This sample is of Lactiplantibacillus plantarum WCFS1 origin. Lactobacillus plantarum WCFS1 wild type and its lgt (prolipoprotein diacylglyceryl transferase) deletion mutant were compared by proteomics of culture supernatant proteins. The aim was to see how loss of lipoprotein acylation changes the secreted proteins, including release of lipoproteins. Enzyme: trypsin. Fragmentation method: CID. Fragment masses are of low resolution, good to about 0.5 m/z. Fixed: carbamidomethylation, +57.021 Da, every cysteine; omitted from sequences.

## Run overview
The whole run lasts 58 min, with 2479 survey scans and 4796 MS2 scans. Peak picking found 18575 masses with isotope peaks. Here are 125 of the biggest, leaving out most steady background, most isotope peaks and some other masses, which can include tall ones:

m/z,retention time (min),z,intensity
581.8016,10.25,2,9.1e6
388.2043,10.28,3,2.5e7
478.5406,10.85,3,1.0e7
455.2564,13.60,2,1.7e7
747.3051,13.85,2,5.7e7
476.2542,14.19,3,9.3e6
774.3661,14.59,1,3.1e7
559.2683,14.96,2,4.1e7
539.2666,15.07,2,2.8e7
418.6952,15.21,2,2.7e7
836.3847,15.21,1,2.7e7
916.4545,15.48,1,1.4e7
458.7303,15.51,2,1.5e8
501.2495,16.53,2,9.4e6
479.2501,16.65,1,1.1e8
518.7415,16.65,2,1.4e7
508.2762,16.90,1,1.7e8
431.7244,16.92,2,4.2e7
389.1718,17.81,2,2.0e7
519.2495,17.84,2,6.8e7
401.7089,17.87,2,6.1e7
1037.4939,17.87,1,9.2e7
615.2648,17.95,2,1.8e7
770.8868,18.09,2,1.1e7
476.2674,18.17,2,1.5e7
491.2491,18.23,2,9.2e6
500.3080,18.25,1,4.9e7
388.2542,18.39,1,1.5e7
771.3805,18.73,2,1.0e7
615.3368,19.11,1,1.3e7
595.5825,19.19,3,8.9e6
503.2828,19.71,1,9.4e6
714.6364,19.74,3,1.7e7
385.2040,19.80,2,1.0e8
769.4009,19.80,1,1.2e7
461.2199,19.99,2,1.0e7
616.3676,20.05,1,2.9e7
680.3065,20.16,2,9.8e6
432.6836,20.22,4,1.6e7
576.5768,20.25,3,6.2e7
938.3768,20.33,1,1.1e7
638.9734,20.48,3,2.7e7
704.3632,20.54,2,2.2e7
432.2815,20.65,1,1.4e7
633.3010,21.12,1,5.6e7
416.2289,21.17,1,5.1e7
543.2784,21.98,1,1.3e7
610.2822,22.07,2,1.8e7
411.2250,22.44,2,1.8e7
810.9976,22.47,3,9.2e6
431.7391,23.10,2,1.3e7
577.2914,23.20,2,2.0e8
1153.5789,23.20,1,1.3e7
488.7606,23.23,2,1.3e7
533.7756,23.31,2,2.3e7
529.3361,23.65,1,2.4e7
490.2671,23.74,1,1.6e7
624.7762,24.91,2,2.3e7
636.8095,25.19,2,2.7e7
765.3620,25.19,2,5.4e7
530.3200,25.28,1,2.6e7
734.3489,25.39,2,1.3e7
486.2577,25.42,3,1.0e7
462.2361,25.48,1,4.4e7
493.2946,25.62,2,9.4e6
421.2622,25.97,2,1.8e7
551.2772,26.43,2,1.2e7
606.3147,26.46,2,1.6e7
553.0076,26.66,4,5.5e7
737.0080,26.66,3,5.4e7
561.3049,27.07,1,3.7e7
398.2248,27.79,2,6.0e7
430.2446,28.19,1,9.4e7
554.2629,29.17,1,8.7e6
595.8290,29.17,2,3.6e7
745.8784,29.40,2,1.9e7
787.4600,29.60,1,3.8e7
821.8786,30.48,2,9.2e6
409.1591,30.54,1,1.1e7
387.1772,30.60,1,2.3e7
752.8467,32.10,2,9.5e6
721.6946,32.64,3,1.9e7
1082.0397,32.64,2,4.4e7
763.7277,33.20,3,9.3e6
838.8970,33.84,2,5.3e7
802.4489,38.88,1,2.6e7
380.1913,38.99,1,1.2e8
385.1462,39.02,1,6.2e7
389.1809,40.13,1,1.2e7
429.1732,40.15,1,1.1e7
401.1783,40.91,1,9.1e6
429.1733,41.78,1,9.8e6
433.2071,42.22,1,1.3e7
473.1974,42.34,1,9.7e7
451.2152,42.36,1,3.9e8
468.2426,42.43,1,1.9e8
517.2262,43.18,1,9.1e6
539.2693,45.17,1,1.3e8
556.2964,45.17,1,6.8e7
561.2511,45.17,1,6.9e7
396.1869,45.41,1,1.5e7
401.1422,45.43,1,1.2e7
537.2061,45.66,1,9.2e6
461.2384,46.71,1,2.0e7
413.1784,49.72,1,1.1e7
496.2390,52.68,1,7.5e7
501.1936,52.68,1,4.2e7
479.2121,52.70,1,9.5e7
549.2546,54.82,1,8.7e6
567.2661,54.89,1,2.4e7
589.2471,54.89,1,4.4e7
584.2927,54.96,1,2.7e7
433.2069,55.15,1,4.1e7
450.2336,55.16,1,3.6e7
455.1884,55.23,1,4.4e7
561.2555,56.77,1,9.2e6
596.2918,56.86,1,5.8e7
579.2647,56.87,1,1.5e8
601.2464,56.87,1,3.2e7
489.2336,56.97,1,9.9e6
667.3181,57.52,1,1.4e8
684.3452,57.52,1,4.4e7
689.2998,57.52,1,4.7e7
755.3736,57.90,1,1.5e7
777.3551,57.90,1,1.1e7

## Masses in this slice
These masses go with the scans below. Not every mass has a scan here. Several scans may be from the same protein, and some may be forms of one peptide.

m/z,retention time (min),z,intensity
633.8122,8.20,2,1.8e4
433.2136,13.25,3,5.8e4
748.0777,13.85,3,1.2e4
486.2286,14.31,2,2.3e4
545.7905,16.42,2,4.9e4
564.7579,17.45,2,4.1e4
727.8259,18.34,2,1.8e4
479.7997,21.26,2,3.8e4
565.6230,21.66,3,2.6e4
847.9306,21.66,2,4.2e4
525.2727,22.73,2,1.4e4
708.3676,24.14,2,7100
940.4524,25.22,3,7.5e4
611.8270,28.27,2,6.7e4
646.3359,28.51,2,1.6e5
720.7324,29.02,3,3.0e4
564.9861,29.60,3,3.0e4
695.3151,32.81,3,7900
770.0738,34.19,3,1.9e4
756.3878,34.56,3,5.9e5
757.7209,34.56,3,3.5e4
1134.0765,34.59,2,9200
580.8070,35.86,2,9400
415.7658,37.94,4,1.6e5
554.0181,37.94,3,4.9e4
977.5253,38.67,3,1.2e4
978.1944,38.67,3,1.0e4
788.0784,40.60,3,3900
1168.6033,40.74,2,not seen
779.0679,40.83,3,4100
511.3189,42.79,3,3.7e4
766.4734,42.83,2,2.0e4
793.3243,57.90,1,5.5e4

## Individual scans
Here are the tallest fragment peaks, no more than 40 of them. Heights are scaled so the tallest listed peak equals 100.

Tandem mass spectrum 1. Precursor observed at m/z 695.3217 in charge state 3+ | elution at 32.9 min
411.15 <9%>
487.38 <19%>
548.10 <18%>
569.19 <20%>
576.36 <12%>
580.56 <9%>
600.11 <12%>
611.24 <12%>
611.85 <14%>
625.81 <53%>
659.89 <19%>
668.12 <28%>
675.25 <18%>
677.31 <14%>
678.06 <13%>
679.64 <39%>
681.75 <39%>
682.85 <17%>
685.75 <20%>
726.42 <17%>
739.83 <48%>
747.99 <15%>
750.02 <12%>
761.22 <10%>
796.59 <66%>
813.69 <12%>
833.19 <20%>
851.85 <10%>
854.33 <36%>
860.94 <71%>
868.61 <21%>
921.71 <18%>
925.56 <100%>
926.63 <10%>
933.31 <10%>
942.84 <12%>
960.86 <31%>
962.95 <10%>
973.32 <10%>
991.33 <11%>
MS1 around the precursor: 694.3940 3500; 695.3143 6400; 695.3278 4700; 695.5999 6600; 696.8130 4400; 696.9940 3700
Peak annotations: 973.32 y8; 487.38 y8²⁺; 625.81 y10²⁺ +NY; 739.83 y12²⁺ +VE; 796.59 y13²⁺ +L; 860.94 y14²⁺ +E; 925.56 y15²⁺ +E; 960.86 y16²⁺ +A; 747.99 b12-H2O²⁺
Ranked matches: {"YAEELVENYWNTHSNSK": 0.99}

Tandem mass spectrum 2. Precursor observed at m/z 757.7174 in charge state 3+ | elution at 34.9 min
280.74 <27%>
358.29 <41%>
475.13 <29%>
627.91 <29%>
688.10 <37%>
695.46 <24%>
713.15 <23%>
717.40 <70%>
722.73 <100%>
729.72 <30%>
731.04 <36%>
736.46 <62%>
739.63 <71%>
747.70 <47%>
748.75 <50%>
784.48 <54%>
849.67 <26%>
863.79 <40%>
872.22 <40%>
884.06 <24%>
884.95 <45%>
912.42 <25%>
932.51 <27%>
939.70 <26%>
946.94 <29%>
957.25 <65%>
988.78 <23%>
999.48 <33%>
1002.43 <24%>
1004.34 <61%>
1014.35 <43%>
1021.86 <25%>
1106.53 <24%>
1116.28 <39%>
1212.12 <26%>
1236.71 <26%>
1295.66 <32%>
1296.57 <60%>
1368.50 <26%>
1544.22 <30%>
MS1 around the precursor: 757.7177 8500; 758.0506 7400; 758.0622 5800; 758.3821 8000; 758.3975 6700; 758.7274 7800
Peak annotations: 358.29 y3 +NPK; 1021.86 y20²⁺; 912.42 b9; 688.10 b13²⁺; 1014.35 b20²⁺; 957.25 b19²⁺ or y19²⁺
Ranked matches: {"NNEGDAVVINANYAVQAGLNPK": 0.60}

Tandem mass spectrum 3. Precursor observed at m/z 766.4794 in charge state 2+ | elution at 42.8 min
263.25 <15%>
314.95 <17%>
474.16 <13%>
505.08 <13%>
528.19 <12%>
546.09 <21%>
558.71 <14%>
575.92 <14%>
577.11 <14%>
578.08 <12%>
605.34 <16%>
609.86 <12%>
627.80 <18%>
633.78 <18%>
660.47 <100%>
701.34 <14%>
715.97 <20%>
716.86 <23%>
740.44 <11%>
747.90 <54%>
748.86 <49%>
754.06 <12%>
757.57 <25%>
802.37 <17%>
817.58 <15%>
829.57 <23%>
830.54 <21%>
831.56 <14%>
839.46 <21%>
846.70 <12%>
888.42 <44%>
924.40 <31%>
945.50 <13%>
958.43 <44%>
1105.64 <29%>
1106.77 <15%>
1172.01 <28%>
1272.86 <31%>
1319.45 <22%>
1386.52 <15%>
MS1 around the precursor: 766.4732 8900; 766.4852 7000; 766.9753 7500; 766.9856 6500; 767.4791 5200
Peak annotations: 474.16 y4; 958.43 y9; 1105.64 y10 +F; 609.86 y11²⁺ +L; 660.47 y12²⁺ +T; 716.86 y13²⁺ +L; 817.58 b7; 888.42 b8 +A; 945.50 b9 +G; 1272.86 b12 +LIT; 757.57 parent-H2O²⁺; 1106.77 y10 isotope
Ranked matches: {"VLTLFKDAGLITLK": 0.99}

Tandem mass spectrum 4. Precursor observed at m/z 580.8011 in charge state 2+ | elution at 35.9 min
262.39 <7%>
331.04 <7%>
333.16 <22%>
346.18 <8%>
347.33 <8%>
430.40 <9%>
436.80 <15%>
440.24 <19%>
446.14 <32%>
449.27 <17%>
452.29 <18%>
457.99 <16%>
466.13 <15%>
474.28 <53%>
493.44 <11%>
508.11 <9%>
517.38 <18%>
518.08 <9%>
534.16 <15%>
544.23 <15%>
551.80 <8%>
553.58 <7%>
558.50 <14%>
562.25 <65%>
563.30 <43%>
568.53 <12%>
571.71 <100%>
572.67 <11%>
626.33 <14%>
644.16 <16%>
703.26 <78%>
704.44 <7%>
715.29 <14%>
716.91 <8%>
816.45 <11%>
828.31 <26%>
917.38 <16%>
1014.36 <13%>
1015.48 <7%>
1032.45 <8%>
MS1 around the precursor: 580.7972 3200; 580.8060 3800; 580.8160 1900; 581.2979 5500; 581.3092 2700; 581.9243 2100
Peak annotations: 333.16 y3 +ADK; 446.14 y4 +L; 703.26 y6 +WA; 816.45 y7 +L; 917.38 y8 +T; 1032.45 y9 +D; 457.99 b5; 644.16 b6 +W; 715.29 b7 +A; 828.31 b8 +L; 1014.36 b10 +AD; 571.71 parent-H2O²⁺; 704.44 y6 isotope
Ranked matches: {"AGDTLWALADK": 0.99}

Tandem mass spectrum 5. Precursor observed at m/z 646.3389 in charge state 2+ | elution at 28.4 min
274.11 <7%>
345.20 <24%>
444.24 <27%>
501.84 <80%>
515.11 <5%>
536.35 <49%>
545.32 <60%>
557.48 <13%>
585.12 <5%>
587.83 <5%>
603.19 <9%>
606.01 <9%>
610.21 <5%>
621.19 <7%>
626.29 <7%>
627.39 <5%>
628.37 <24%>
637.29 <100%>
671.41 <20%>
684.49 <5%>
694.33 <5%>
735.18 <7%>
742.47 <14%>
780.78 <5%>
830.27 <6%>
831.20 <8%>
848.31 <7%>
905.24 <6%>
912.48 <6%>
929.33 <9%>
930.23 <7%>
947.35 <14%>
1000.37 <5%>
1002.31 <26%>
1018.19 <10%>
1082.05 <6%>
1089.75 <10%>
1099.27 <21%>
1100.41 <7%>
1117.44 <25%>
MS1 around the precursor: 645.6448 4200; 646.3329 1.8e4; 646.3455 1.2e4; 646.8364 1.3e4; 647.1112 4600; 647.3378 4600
Peak annotations: 274.11 y2 +VR; 345.20 y3 +A; 444.24 y4 +V; 557.48 y5 +I; 671.41 y6 +N; 742.47 y7 +A; 1002.31 y9 +PY; 501.84 y9²⁺; 1089.75 y10 +S; 545.32 y10²⁺; 621.19 b6; 735.18 b7 +N; 848.31 b8 +I; 947.35 b9 +V; 1018.19 b10 +A; 1117.44 b11 +V; 536.35 y10-H2O²⁺; 603.19 b6-H2O; 830.27 b8-H2O; 831.20 b8-NH3; 929.33 b9-H2O; 1000.37 b10-H2O; 637.29 parent-H2O²⁺
Ranked matches: {"SDSPYANIVAVR": 0.99}

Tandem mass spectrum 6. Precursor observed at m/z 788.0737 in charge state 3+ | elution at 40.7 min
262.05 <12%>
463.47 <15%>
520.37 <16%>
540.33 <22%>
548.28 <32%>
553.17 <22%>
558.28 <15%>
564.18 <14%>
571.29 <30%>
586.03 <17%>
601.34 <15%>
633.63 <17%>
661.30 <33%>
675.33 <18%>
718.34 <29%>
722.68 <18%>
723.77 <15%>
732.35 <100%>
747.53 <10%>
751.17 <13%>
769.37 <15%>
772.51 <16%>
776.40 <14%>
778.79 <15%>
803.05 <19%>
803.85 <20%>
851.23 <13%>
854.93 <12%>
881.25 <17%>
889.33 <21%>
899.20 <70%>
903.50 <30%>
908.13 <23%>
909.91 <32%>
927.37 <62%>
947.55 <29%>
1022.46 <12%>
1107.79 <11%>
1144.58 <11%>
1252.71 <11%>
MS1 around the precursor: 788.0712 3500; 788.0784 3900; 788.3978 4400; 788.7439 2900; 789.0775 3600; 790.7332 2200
Peak annotations: 548.28 y6; 661.30 y7 +I; 1144.58 y11; 601.34 y12²⁺ +G; 732.35 y14²⁺ +YV; 558.28 b6; 851.23 b16²⁺; 908.13 b17²⁺ +I; 1022.46 b20²⁺ +GGS[+27.9949]; 540.33 b6-H2O; 769.37 b8-NH3; 927.37 b18-H2O²⁺; 899.20 b17-H2O²⁺ or b9
Ranked matches: {"ASDGNIDLIYVGQNLQIGGS[+27.9949]ATK": 0.35}

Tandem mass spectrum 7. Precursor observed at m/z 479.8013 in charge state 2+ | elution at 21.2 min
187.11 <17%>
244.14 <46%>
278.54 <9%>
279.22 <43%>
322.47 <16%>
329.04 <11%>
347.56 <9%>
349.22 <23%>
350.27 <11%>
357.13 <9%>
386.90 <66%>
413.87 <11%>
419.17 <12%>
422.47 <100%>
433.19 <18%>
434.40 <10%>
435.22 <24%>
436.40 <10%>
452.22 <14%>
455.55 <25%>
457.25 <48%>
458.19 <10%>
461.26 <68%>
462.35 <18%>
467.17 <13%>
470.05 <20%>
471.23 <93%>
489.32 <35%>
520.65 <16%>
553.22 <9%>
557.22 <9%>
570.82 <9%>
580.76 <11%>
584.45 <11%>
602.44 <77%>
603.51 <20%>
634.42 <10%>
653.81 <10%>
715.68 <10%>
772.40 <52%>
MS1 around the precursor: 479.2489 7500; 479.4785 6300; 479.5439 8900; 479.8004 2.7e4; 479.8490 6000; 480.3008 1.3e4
Peak annotations: 489.32 y4; 602.44 y5 +I; 772.40 y7 +GL; 386.90 y7²⁺; 422.47 y8²⁺ +A; 187.11 b2 +DA; 244.14 b3 +G; 357.13 b4 +L; 584.45 y5-H2O; 452.22 b5-H2O; 553.22 b6-H2O; 603.51 y5 isotope
Ranked matches: {"DAGLITLKK": 0.99}

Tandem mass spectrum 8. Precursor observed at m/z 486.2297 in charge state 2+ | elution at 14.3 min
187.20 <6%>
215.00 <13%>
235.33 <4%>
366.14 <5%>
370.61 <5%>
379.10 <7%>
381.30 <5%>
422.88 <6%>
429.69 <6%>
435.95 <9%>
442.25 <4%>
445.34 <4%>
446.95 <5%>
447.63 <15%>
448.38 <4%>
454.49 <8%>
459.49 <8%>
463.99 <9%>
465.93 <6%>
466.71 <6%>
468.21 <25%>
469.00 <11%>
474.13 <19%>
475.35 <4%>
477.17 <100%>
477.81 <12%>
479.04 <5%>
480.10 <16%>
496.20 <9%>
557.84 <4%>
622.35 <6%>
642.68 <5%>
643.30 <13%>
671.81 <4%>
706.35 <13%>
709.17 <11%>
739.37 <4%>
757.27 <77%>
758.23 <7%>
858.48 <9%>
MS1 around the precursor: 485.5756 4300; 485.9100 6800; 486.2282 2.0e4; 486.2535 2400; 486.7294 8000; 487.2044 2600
Peak annotations: 381.30 y3 +SM[+15.9949]K; 496.20 y4 +D; 643.30 y5 +F; 757.27 y6 +N; 379.10 y6²⁺; 858.48 y7 +T; 429.69 y7²⁺; 215.00 b2 +LT; 739.37 y6-H2O; 187.20 a2; 477.17 parent-H2O²⁺; 758.23 y6 isotope
Ranked matches: {"LTNFDSM[+15.9949]K": 0.99}

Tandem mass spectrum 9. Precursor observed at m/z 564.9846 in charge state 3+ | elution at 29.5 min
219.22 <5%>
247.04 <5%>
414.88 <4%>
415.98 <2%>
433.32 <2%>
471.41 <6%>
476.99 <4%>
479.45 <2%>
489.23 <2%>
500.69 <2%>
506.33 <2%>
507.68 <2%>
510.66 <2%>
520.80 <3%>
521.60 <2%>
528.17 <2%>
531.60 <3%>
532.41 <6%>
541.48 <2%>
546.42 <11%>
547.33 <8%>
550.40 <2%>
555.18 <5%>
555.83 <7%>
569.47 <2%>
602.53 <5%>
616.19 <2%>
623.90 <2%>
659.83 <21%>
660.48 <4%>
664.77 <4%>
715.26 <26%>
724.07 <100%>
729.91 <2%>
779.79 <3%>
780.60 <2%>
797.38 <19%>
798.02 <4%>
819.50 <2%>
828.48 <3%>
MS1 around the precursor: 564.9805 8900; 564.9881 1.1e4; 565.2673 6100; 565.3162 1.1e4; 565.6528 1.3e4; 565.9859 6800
Peak annotations: 489.23 y5; 828.48 y8 +PNK; 414.88 y8²⁺; 520.80 y10²⁺ +VL; 602.53 y11²⁺ +Y; 659.83 y12²⁺ +D; 724.07 y13²⁺ +Q; 797.38 y14²⁺ +F; 247.04 b2 +VF; 433.32 b7²⁺; 219.22 a2; 715.26 y13-H2O²⁺ or y13-NH3²⁺
Ranked matches: {"VFQDYVLPNKALASK": 0.99}

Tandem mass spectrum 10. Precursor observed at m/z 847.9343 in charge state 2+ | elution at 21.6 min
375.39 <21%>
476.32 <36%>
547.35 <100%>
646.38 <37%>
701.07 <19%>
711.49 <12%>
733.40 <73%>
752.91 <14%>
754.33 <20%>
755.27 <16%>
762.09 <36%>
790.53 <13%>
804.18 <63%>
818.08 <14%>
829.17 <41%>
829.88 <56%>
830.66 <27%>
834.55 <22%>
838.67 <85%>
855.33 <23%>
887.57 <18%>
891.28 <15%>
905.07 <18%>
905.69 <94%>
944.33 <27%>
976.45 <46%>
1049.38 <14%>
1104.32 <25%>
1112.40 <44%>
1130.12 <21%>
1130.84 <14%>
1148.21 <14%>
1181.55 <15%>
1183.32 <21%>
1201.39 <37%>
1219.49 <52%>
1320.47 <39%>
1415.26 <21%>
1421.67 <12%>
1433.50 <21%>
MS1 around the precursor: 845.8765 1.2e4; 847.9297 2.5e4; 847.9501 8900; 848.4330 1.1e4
Peak annotations: 547.35 y5; 646.38 y6 +V; 733.40 y7 +S; 804.18 y8 +A; 905.69 y9 +T; 976.45 y10 +A; 1104.32 y11 +Q; 1421.67 y14 +TTD; 711.49 y14²⁺; 762.09 y15²⁺ +T; 790.53 b8; 891.28 b9 +T; 1049.38 b11 +AS; 1433.50 b15; 887.57 y9-H2O; 752.91 y15-H2O²⁺; 701.07 b7-H2O; 944.33 b10-H2O; 375.39 y3 or b4; 476.32 y4 or b5; 1219.49 y12 or b13; 1320.47 y13 or b14; 838.67 parent-H2O²⁺
Ranked matches: {"TATTTDQATASVATLSR": 0.99}

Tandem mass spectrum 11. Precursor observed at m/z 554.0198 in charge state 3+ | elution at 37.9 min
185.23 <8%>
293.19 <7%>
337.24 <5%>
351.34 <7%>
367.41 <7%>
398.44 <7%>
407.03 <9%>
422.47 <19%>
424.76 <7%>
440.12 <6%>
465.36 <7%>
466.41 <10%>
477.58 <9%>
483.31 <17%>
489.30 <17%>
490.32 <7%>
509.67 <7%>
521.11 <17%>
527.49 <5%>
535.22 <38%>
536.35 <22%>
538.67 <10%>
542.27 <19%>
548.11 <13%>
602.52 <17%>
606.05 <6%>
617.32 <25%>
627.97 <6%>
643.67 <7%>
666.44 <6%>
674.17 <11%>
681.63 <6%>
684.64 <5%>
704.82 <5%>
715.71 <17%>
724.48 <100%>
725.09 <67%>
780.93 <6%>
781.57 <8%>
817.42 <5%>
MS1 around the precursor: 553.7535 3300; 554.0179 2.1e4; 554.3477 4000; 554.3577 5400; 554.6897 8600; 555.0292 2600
Against scan 3, the neutral mass is about 128.09 Da heavier. Recurring here: that scan's b7. Moved by the same mass, divided by the ion's charge: scan 3's y4 to 602.52 (y5 here), y11²⁺ to 674.17 (y12²⁺ here), y12²⁺ to 724.48 (y13²⁺ here).
Peak annotations: 489.30 y4; 602.52 y5 +I; 715.71 y6 +L; 422.47 y8²⁺ +AG; 617.32 y11²⁺ +FKD; 674.17 y12²⁺ +L; 724.48 y13²⁺ +T; 817.42 b7; 185.23 a2; 521.11 b10-H2O²⁺ or y14³⁺; 548.11 parent-H2O³⁺; 490.32 y4 isotope
Ranked matches: {"VLTLFKDAGLITLKK": 0.99}

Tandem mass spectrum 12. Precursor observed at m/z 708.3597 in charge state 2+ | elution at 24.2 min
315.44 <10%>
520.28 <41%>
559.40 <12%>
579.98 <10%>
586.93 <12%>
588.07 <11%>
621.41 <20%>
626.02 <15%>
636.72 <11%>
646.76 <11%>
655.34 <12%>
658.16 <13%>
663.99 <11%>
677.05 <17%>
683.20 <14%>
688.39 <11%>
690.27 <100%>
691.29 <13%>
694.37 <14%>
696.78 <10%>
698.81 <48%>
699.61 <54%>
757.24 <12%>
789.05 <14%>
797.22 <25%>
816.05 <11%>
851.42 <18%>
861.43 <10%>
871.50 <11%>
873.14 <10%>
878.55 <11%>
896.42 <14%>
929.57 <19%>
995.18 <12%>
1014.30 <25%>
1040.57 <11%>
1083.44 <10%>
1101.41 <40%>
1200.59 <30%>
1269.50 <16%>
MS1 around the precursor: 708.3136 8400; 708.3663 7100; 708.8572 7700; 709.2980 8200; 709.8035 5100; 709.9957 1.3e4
Peak annotations: 520.28 y4; 621.41 y5 +T; 851.42 y7 +ET; 1014.30 y8 +Y; 1101.41 y9 +S; 1200.59 y10 +V; 694.37 b6; 896.42 b8 +TT; 1269.50 b11 +PLY; 1083.44 y9-H2O; 699.61 parent-H2O²⁺
Ranked matches: {"NTVSYETTPLYK": 0.99}

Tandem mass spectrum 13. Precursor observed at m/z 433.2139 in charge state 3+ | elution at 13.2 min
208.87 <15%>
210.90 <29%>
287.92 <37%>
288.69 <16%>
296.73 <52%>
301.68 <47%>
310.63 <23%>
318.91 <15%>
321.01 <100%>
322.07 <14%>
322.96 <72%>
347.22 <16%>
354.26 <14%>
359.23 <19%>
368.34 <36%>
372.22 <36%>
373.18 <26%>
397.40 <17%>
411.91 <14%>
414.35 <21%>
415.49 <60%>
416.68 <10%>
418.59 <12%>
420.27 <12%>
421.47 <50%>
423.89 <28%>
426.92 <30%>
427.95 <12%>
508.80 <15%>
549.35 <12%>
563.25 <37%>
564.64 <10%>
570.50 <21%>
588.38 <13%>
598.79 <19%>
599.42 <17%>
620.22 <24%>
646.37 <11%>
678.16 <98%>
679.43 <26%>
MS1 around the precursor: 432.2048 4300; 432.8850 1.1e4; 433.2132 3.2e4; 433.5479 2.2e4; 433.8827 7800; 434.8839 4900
Peak annotations: 347.22 y3 +TVK; 563.25 y5 +ES; 678.16 y6 +D; 570.50 y10²⁺; 598.79 y11²⁺ +G; 549.35 b5; 620.22 b6 +A; 310.63 b6²⁺; 368.34 b7²⁺ +D
Ranked matches: {"TGKDFADESTVK": 0.98}

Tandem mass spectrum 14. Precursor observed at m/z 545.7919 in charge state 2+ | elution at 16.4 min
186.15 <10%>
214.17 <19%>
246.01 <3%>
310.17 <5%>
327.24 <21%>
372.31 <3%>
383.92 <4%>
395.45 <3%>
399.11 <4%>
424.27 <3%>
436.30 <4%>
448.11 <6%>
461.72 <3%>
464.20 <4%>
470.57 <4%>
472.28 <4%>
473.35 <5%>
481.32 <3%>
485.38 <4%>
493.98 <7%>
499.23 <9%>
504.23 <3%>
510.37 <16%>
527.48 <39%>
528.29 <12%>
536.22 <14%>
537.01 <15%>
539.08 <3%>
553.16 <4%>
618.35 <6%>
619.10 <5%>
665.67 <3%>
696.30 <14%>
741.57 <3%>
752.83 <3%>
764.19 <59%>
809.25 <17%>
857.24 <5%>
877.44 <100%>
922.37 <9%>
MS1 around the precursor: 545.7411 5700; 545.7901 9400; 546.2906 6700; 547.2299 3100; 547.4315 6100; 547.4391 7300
Peak annotations: 764.19 y8; 877.44 y9 +I; 214.17 b2 +NV; 327.24 b3 +I; 499.23 b5 +GD; 857.24 b9; 504.23 y5-NH3; 310.17 b3-NH3; 481.32 b5-H2O; 553.16 b6-NH3; 186.15 a2; 537.01 parent-H2O²⁺
Ranked matches: {"NVIGDASTVSK": 0.90}

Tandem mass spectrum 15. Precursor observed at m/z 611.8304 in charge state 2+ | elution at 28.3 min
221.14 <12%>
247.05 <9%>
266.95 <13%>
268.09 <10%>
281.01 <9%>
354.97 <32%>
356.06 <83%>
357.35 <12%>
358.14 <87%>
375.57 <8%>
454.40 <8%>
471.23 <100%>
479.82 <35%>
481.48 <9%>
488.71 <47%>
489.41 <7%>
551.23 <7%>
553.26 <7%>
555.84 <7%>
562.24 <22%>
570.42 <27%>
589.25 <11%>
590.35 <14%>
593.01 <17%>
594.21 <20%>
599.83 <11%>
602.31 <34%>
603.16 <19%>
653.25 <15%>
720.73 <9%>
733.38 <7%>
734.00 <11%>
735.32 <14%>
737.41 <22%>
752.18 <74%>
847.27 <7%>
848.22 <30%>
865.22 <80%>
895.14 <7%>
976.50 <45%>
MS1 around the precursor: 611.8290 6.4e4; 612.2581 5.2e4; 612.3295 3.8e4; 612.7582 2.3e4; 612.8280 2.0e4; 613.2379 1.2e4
Compared with scan 9, the neutral mass is about 470.29 Da lighter. The peaks in common include that scan's b2. Moved by the same mass, divided by the ion's charge: that scan's y8 to 358.14 (y3 here), y13²⁺ to 488.71 (y8²⁺ here), y14²⁺ to 562.24 (y9²⁺ here).
Peak annotations: 358.14 y3 +PNK; 471.23 y4 +L; 570.42 y5 +V; 733.38 y6 +Y; 848.22 y7 +D; 976.50 y8 +Q; 488.71 y8²⁺; 562.24 y9²⁺ +F; 247.05 b2 +VF; 653.25 b5 +QDY; 752.18 b6 +V; 865.22 b7 +L; 735.32 b6-NH3; 847.27 b7-H2O
Ranked matches: {"VFQDYVLPNK": 0.99}

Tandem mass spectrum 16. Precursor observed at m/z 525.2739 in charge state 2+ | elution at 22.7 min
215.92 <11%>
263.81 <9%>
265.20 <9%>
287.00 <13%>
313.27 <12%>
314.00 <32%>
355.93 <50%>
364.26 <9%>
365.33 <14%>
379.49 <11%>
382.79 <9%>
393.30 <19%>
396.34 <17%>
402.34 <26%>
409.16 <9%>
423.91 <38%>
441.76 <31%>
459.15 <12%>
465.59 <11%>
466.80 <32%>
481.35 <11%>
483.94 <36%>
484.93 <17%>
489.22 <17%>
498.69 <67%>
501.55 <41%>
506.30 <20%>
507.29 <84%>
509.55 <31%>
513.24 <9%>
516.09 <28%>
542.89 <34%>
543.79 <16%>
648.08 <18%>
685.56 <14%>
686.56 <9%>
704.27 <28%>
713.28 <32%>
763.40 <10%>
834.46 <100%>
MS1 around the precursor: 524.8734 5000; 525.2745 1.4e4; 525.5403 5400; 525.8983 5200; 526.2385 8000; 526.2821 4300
Peak annotations: 402.34 y3 +INR; 501.55 y4 +V; 763.40 y6 +DF; 834.46 y7 +A; 215.92 b2 +SQ; 287.00 b3 +A
Ranked matches: {"SQADFVINR": 0.98}

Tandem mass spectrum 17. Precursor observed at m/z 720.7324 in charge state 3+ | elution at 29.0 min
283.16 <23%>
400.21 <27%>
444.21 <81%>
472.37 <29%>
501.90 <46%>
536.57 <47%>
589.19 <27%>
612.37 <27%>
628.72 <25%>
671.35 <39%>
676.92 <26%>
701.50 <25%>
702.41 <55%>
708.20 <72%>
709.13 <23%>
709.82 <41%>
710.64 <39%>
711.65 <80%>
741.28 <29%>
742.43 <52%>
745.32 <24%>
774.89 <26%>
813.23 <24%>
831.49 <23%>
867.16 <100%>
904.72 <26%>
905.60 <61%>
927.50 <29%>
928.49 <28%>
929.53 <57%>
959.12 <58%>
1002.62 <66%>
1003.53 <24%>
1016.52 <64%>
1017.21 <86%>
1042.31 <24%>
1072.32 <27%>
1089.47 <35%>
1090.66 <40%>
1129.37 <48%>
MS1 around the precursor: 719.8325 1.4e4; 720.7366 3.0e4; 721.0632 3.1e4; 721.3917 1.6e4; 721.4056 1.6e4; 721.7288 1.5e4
Compared with scan 5, this peptide measures about 868.51 Da heavier. The peaks in common include that scan's y4, y6, y7, y9, y9²⁺ and y10.
Peak annotations: 444.21 y4; 671.35 y6 +NI; 742.43 y7 +A; 905.60 y8 +Y; 1002.62 y9 +P; 501.90 y9²⁺; 1089.47 y10 +S; 774.89 y14²⁺; 831.49 y15²⁺ +L; 867.16 y16²⁺ +A; 959.12 y18²⁺ +AI; 1016.52 y19²⁺ +D; 612.37 b6; 741.28 b7 +E; 536.57 b10²⁺ +KSD; 628.72 b12²⁺ +SP; 709.82 b13²⁺ +Y; 745.32 b14²⁺ +A; 400.21 a4; 1003.53 y9 isotope
Ranked matches: {"KDAIALEKSDSPYANIVAVR": 0.99}

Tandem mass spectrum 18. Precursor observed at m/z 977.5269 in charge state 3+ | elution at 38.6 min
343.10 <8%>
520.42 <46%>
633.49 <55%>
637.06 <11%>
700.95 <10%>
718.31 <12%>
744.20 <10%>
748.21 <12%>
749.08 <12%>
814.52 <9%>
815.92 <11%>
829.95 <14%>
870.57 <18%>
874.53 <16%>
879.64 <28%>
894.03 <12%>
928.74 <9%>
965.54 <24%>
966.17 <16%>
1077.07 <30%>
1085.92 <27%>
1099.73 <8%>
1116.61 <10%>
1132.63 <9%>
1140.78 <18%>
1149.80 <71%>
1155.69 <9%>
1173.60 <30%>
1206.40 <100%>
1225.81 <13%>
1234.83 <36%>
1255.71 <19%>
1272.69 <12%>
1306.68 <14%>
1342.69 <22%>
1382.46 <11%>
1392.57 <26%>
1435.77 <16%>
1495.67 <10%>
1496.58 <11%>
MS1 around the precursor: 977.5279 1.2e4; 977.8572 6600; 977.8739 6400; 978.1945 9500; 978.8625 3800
Peak annotations: 520.42 y6; 633.49 y7 +I; 874.53 y9 +LQ; 1116.61 y11 +QN; 1173.60 y12 +G; 1272.69 y13 +V; 637.06 y13²⁺; 1435.77 y14 +Y; 718.31 y14²⁺; 870.57 b8; 1495.67 b14; 829.95 b15²⁺ +Y; 879.64 b16²⁺ +V; 1085.92 b20²⁺; 1149.80 b21²⁺ +Q; 1206.40 b22²⁺ +I; 1234.83 b23²⁺ +G; 1306.68 b25²⁺ +GS; 1342.69 b26²⁺ +A; 1392.57 b27²⁺ +T; 1155.69 y12-H2O; 1255.71 y13-NH3; 1140.78 b21-H2O²⁺; 1225.81 b23-H2O²⁺; 1077.07 b20-NH3²⁺ or b20-H2O²⁺; 1496.58 b14 isotope
Ranked matches: {"LNQIKASDGNIDLIYVGQNLQIGGSATK": 0.99}

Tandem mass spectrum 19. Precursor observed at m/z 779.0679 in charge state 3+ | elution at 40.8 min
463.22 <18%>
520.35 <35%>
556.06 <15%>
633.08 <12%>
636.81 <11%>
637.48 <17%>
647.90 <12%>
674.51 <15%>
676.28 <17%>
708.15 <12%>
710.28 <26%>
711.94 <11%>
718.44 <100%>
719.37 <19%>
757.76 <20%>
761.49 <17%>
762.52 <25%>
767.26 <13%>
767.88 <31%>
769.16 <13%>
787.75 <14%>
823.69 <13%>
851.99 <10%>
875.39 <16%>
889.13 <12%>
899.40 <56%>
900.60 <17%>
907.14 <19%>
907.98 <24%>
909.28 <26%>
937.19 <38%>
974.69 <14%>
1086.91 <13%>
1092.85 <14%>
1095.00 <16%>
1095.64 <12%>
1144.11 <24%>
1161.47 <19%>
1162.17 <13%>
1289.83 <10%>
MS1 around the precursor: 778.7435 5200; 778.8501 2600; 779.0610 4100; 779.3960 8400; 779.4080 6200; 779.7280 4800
Compared with scan 18, this peptide measures about 595.38 Da lighter. Recurring here: scan 18's y6, y13²⁺ and y14²⁺. Moved by the same mass, divided by the ion's charge: scan 18's b21²⁺ to 851.99 (b16²⁺ here), b23²⁺ to 937.19 (b18²⁺ here), b27²⁺ to 1095.00 (b22²⁺ here).
Peak annotations: 463.22 y5; 520.35 y6 +G; 761.49 y8 +QI; 636.81 y13²⁺; 718.44 y14²⁺ +Y; 889.13 y17²⁺ +DLI; 851.99 b16²⁺; 937.19 b18²⁺ +IG; 1095.00 b22²⁺; 899.40 b17-H2O²⁺; 674.51 b13²⁺ or b7
Ranked matches: {"ASDGN[+0.9840]IDLIYVGQNLQIGGSATK": 0.50, "ASDGNIDLIYVGQNLQ[+0.9840]IGGSATK": 0.10, "ASDGNIDLIYVGQ[+0.9840]NLQIGGSATK": 0.10, "ASDGNIDLIYVGQN[+0.9840]LQIGGSATK": 0.10}
The doubt is over which residue is modified.

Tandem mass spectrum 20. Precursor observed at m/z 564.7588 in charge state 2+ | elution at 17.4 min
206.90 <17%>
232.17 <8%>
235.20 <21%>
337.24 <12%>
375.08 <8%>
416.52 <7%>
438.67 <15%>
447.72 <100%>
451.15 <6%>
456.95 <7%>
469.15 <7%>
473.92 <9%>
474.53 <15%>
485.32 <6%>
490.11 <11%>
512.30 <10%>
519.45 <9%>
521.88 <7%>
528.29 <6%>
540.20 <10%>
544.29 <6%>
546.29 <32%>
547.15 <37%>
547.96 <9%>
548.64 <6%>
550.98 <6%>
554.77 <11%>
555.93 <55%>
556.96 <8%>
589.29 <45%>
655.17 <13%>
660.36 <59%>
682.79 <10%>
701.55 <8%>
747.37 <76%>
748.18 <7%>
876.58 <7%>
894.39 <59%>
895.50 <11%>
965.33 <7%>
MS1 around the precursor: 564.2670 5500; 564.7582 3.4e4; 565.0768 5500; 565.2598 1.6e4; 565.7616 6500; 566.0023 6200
Peak annotations: 232.17 y2 +GR; 589.29 y5 +DNQ; 660.36 y6 +A; 747.37 y7 +S; 894.39 y8 +F; 447.72 y8²⁺; 965.33 y9 +A; 235.20 b2 +YA; 469.15 b4 +FS; 540.20 b5 +A; 655.17 b6 +D; 876.58 y8-H2O; 451.15 b4-H2O; 206.90 a2; 512.30 a5; 474.53 y9-H2O²⁺ or y4; 555.93 parent-H2O²⁺; 748.18 y7 isotope; 895.50 y8 isotope
Ranked matches: {"YAFSADNQGR": 0.99}

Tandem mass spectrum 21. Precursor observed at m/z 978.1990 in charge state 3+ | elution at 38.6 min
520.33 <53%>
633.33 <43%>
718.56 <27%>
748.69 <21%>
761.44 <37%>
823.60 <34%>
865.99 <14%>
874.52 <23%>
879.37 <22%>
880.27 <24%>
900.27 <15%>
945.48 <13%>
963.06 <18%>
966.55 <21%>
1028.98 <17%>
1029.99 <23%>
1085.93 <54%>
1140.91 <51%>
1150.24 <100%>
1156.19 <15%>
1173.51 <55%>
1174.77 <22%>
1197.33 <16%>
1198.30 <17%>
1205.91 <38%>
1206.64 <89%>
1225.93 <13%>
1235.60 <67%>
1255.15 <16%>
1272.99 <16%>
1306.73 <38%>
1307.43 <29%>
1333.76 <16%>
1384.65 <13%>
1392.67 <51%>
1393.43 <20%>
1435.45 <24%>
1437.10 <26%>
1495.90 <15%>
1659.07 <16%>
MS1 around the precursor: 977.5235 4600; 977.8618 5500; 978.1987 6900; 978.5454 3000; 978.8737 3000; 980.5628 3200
Peak annotations: 520.33 y6; 633.33 y7 +I; 761.44 y8 +Q; 874.52 y9 +L; 1173.51 y12 +GQN; 718.56 y14²⁺ +YV; 945.48 y18²⁺; 1495.90 b14; 748.69 b14²⁺; 879.37 b16²⁺ +YV; 1028.98 b19²⁺ +GQN; 1085.93 b20²⁺ +L; 1206.64 b22²⁺ +QI; 1306.73 b25²⁺ +GGS; 1392.67 b27²⁺ +AT; 963.06 b18-H2O²⁺; 1197.33 b22-H2O²⁺; 1225.93 b23-H2O²⁺
Ranked matches: {"LNQIKASDGNIDLIYVGQNLQIGGSATK isolated at M+2": 0.80}

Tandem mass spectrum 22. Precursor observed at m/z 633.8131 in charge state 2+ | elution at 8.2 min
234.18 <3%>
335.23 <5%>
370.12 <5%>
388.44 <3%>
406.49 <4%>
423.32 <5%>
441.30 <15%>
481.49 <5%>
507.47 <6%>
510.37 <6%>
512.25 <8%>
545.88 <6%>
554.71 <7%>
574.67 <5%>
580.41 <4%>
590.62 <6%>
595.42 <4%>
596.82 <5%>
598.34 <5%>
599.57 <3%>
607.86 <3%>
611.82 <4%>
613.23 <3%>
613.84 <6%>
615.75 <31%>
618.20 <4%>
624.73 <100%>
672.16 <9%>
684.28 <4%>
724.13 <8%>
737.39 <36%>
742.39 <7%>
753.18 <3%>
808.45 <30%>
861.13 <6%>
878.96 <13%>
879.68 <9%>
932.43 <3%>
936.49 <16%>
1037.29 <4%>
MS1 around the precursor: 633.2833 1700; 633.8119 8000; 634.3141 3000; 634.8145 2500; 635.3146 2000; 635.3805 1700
Peak annotations: 234.18 y2 +SK; 335.23 y3 +T; 507.47 y5 +TA; 737.39 y7 +TE; 808.45 y8 +A; 879.68 y9 +A; 936.49 y10 +G; 598.34 y13²⁺ +SAT; 932.43 b11; 370.12 b5-H2O; 441.30 b6-H2O; 512.25 b7-H2O; 613.23 b8-H2O; 742.39 b9-H2O; 624.73 parent-H2O²⁺
Ranked matches: {"ASATGAATETATSK": 0.99}

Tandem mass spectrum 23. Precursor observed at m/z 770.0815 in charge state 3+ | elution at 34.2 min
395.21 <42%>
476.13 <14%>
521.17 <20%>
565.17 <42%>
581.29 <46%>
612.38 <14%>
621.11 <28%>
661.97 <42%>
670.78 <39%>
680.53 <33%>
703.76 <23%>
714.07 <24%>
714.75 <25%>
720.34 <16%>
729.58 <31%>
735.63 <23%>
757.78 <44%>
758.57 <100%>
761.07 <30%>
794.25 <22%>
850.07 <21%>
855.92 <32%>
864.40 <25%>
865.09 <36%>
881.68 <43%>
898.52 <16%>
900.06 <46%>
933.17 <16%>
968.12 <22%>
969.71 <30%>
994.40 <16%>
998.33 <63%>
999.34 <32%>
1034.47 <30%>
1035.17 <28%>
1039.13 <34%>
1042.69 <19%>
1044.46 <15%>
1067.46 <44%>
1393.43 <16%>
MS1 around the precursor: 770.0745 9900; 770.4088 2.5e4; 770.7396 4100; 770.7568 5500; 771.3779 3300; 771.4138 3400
Peak annotations: 395.21 y3 +YGR; 581.29 y5 +AD; 680.53 y6 +V; 794.25 y7 +N; 881.68 y8 +S; 1067.46 y10 +VS; 933.17 y18²⁺; 703.76 y20³⁺ +KD; 565.17 b11²⁺; 670.78 b13²⁺ +LV; 714.75 b14²⁺ +S; 757.78 b15²⁺ +S; 900.06 b18²⁺ +NVA; 1039.13 b20²⁺ +DY; 612.38 b12-H2O²⁺; 661.97 b13-H2O²⁺; 864.40 b17²⁺ or y8-NH3
Ranked matches: {"SLKDLKDGATVLVSSNVADYGR": 0.99}

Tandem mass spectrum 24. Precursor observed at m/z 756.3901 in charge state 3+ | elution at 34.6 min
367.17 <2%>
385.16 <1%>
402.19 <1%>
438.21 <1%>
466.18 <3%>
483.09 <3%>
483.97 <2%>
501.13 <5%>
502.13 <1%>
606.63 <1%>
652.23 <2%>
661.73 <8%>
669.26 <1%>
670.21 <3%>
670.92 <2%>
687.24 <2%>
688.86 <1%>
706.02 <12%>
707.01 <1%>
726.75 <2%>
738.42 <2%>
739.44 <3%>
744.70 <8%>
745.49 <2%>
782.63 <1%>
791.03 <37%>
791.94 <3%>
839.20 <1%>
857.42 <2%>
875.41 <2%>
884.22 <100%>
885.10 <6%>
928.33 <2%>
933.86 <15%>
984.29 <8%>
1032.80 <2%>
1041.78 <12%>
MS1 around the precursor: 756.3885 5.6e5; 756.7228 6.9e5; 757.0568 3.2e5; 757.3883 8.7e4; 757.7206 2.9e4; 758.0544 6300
Peak annotations: 706.02 y13²⁺; 791.03 y15²⁺ +GL; 884.22 y16²⁺ +W; 933.86 y17²⁺ +V; 984.29 y18²⁺ +T; 1041.78 y19²⁺ +D; 501.13 b5; 687.24 b6 +W; 739.44 b14²⁺; 483.09 b5-H2O; 502.13 b5 isotope
Ranked matches: {"ANDTVWGLAQQHGVSVQSIEK": 0.99}

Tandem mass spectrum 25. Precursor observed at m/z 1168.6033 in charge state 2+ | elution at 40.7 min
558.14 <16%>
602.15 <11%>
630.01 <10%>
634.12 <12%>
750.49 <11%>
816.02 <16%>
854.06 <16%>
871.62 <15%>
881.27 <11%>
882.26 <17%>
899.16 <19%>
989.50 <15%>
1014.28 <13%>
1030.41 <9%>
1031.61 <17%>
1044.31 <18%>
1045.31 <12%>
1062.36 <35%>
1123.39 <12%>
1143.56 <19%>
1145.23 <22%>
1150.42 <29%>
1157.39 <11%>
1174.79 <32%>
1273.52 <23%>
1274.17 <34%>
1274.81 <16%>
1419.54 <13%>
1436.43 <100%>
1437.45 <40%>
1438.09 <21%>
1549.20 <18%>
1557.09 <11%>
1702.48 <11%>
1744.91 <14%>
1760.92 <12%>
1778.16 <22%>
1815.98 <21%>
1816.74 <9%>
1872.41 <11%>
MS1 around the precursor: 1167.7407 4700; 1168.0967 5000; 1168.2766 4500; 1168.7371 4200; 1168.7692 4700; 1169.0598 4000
Peak annotations: 989.50 y10; 1174.79 y12 +GQ; 1273.52 y13 +V; 1436.43 y14 +Y; 1031.61 y20²⁺; 558.14 b6; 899.16 b9 +DLI; 1062.36 b10 +Y; 1815.98 b17; 1760.92 y17-NH3; 881.27 b9-H2O; 882.26 b9-NH3; 1044.31 b10-H2O; 1143.56 b11-H2O; 1437.45 y14 isotope
Ranked matches: {"ASDGNIDLIYVGQNLQ[+0.9840]IGGSATK isolated at M+1": 0.80}

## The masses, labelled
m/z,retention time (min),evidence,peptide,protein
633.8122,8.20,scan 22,ASATGAATETATSK,"Cell surface protein, LPXTG-motif cell wall anchor (F9UT05)"
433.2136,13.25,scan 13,TGKDFADESTVK,"Oligopeptide ABC transporter, substrate binding protein (F9UM05)"
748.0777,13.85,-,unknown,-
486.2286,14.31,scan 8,LTNFDSM[+15.9949]K,"Prophage P1 protein 2, mitogenic factor, cell surface lipoprotein (F9UL89)"
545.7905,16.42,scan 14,NVIGDASTVSK,"Oligopeptide ABC transporter, substrate binding protein (F9UM05)"
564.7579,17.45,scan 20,YAFSADNQGR,"Prophage P1 protein 2, mitogenic factor, cell surface lipoprotein (F9UL89)"
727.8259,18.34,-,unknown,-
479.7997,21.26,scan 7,DAGLITLKK,Lipoprotein (F9UQQ2)
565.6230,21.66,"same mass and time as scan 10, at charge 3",TATTTDQATASVATLSR,"Cell surface protein, LPXTG-motif cell wall anchor (F9UT05)"
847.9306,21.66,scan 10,TATTTDQATASVATLSR,"Cell surface protein, LPXTG-motif cell wall anchor (F9UT05)"
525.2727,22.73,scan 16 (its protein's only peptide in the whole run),SQADFVINR,"Glycosyl hydrolase, family 25 (F9UPB8) (rests on one peptide)"
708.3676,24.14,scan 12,NTVSYETTPLYK,"Prophage P1 protein 2, mitogenic factor, cell surface lipoprotein (F9UL89)"
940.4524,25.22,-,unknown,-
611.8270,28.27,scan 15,VFQDYVLPNK,Lipoprotein (F9UQQ2)
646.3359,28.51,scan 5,SDSPYANIVAVR,Lipoprotein (F9UQQ2)
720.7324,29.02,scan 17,KDAIALEKSDSPYANIVAVR,Lipoprotein (F9UQQ2)
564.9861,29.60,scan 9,VFQDYVLPNKALASK,Lipoprotein (F9UQQ2)
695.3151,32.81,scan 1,YAEELVENYWNTHSNSK,"Prophage P1 protein 2, mitogenic factor, cell surface lipoprotein (F9UL89)"
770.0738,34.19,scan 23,SLKDLKDGATVLVSSNVADYGR,Lipoprotein (F9UQQ2)
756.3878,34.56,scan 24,ANDTVWGLAQQHGVSVQSIEK,"Extracellular protein, NlpC/P60 family,gamma-D-glutamate-meso-diaminopimelate muropeptidase (F9UQA0)"
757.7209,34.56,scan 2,NNEGDAVVINANYAVQAGLNPK (uncertain),"Lipoprotein (F9UQQ2), if the peptide is right"
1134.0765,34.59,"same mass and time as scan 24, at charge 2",ANDTVWGLAQQHGVSVQSIEK,"Extracellular protein, NlpC/P60 family,gamma-D-glutamate-meso-diaminopimelate muropeptidase (F9UQA0)"
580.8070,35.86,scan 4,AGDTLWALADK,"Extracellular protein, NlpC/P60 family,gamma-D-glutamate-meso-diaminopimelate muropeptidase (F9UQA0)"
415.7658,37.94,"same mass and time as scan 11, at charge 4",VLTLFKDAGLITLKK,Lipoprotein (F9UQQ2)
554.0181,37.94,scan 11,VLTLFKDAGLITLKK,Lipoprotein (F9UQQ2)
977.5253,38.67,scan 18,LNQIKASDGNIDLIYVGQNLQIGGSATK,"Extracellular protein, NlpC/P60 family,gamma-D-glutamate-meso-diaminopimelate muropeptidase (F9UQA0)"
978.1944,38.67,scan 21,LNQIKASDGNIDLIYVGQNLQIGGSATK isolated at M+2 (uncertain),"Extracellular protein, NlpC/P60 family,gamma-D-glutamate-meso-diaminopimelate muropeptidase (F9UQA0), if the peptide is right"
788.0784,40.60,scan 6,ASDGNIDLIYVGQNLQIGGS[+27.9949]ATK (only a guess),"Extracellular protein, NlpC/P60 family,gamma-D-glutamate-meso-diaminopimelate muropeptidase (F9UQA0), if the peptide is right"
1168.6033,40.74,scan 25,ASDGNIDLIYVGQNLQ[+0.9840]IGGSATK isolated at M+1 (uncertain),"Extracellular protein, NlpC/P60 family,gamma-D-glutamate-meso-diaminopimelate muropeptidase (F9UQA0), if the peptide is right"
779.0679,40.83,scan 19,ASDGN[+0.9840]IDLIYVGQNLQIGGSATK (uncertain),"Extracellular protein, NlpC/P60 family,gamma-D-glutamate-meso-diaminopimelate muropeptidase (F9UQA0), if the peptide is right"
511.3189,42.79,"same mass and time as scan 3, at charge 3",VLTLFKDAGLITLK,Lipoprotein (F9UQQ2)
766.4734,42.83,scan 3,VLTLFKDAGLITLK,Lipoprotein (F9UQQ2)
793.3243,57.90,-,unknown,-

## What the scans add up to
- Scans 1, 8, 12 and 20: 4 peptides of Prophage P1 protein 2, mitogenic factor, cell surface lipoprotein (lp_0625, F9UL89). These scans cover residues 101-108, 112-121 and 215-243 of its 387 residues.
- Scans 3, 5, 7, 9, 11, 15, 17 and 23: 8 peptides of Lipoprotein (lp_2350, F9UQQ2). These scans cover residues 64-78, 122-158 and 216-235 of its 274 residues. Scan 2 may belong here too.
- Scans 4, 18 and 24: 3 peptides of Extracellular protein, NlpC/P60 family,gamma-D-glutamate-meso-diaminopimelate muropeptidase (lp_2162, F9UQA0). These scans cover residues 37-85 and 106-116 of its 496 residues. Scans 6, 19, 21 and 25 may belong here too.
- Scans 10 and 22: 2 peptides of Cell surface protein, LPXTG-motif cell wall anchor (lp_0197, F9UT05). These scans cover residues 85-98 and 185-201 of its 1006 residues.
- Scans 13 and 14: 2 peptides of Oligopeptide ABC transporter, substrate binding protein (lp_0783, F9UM05). These scans cover residues 330-340 and 353-364 of its 550 residues.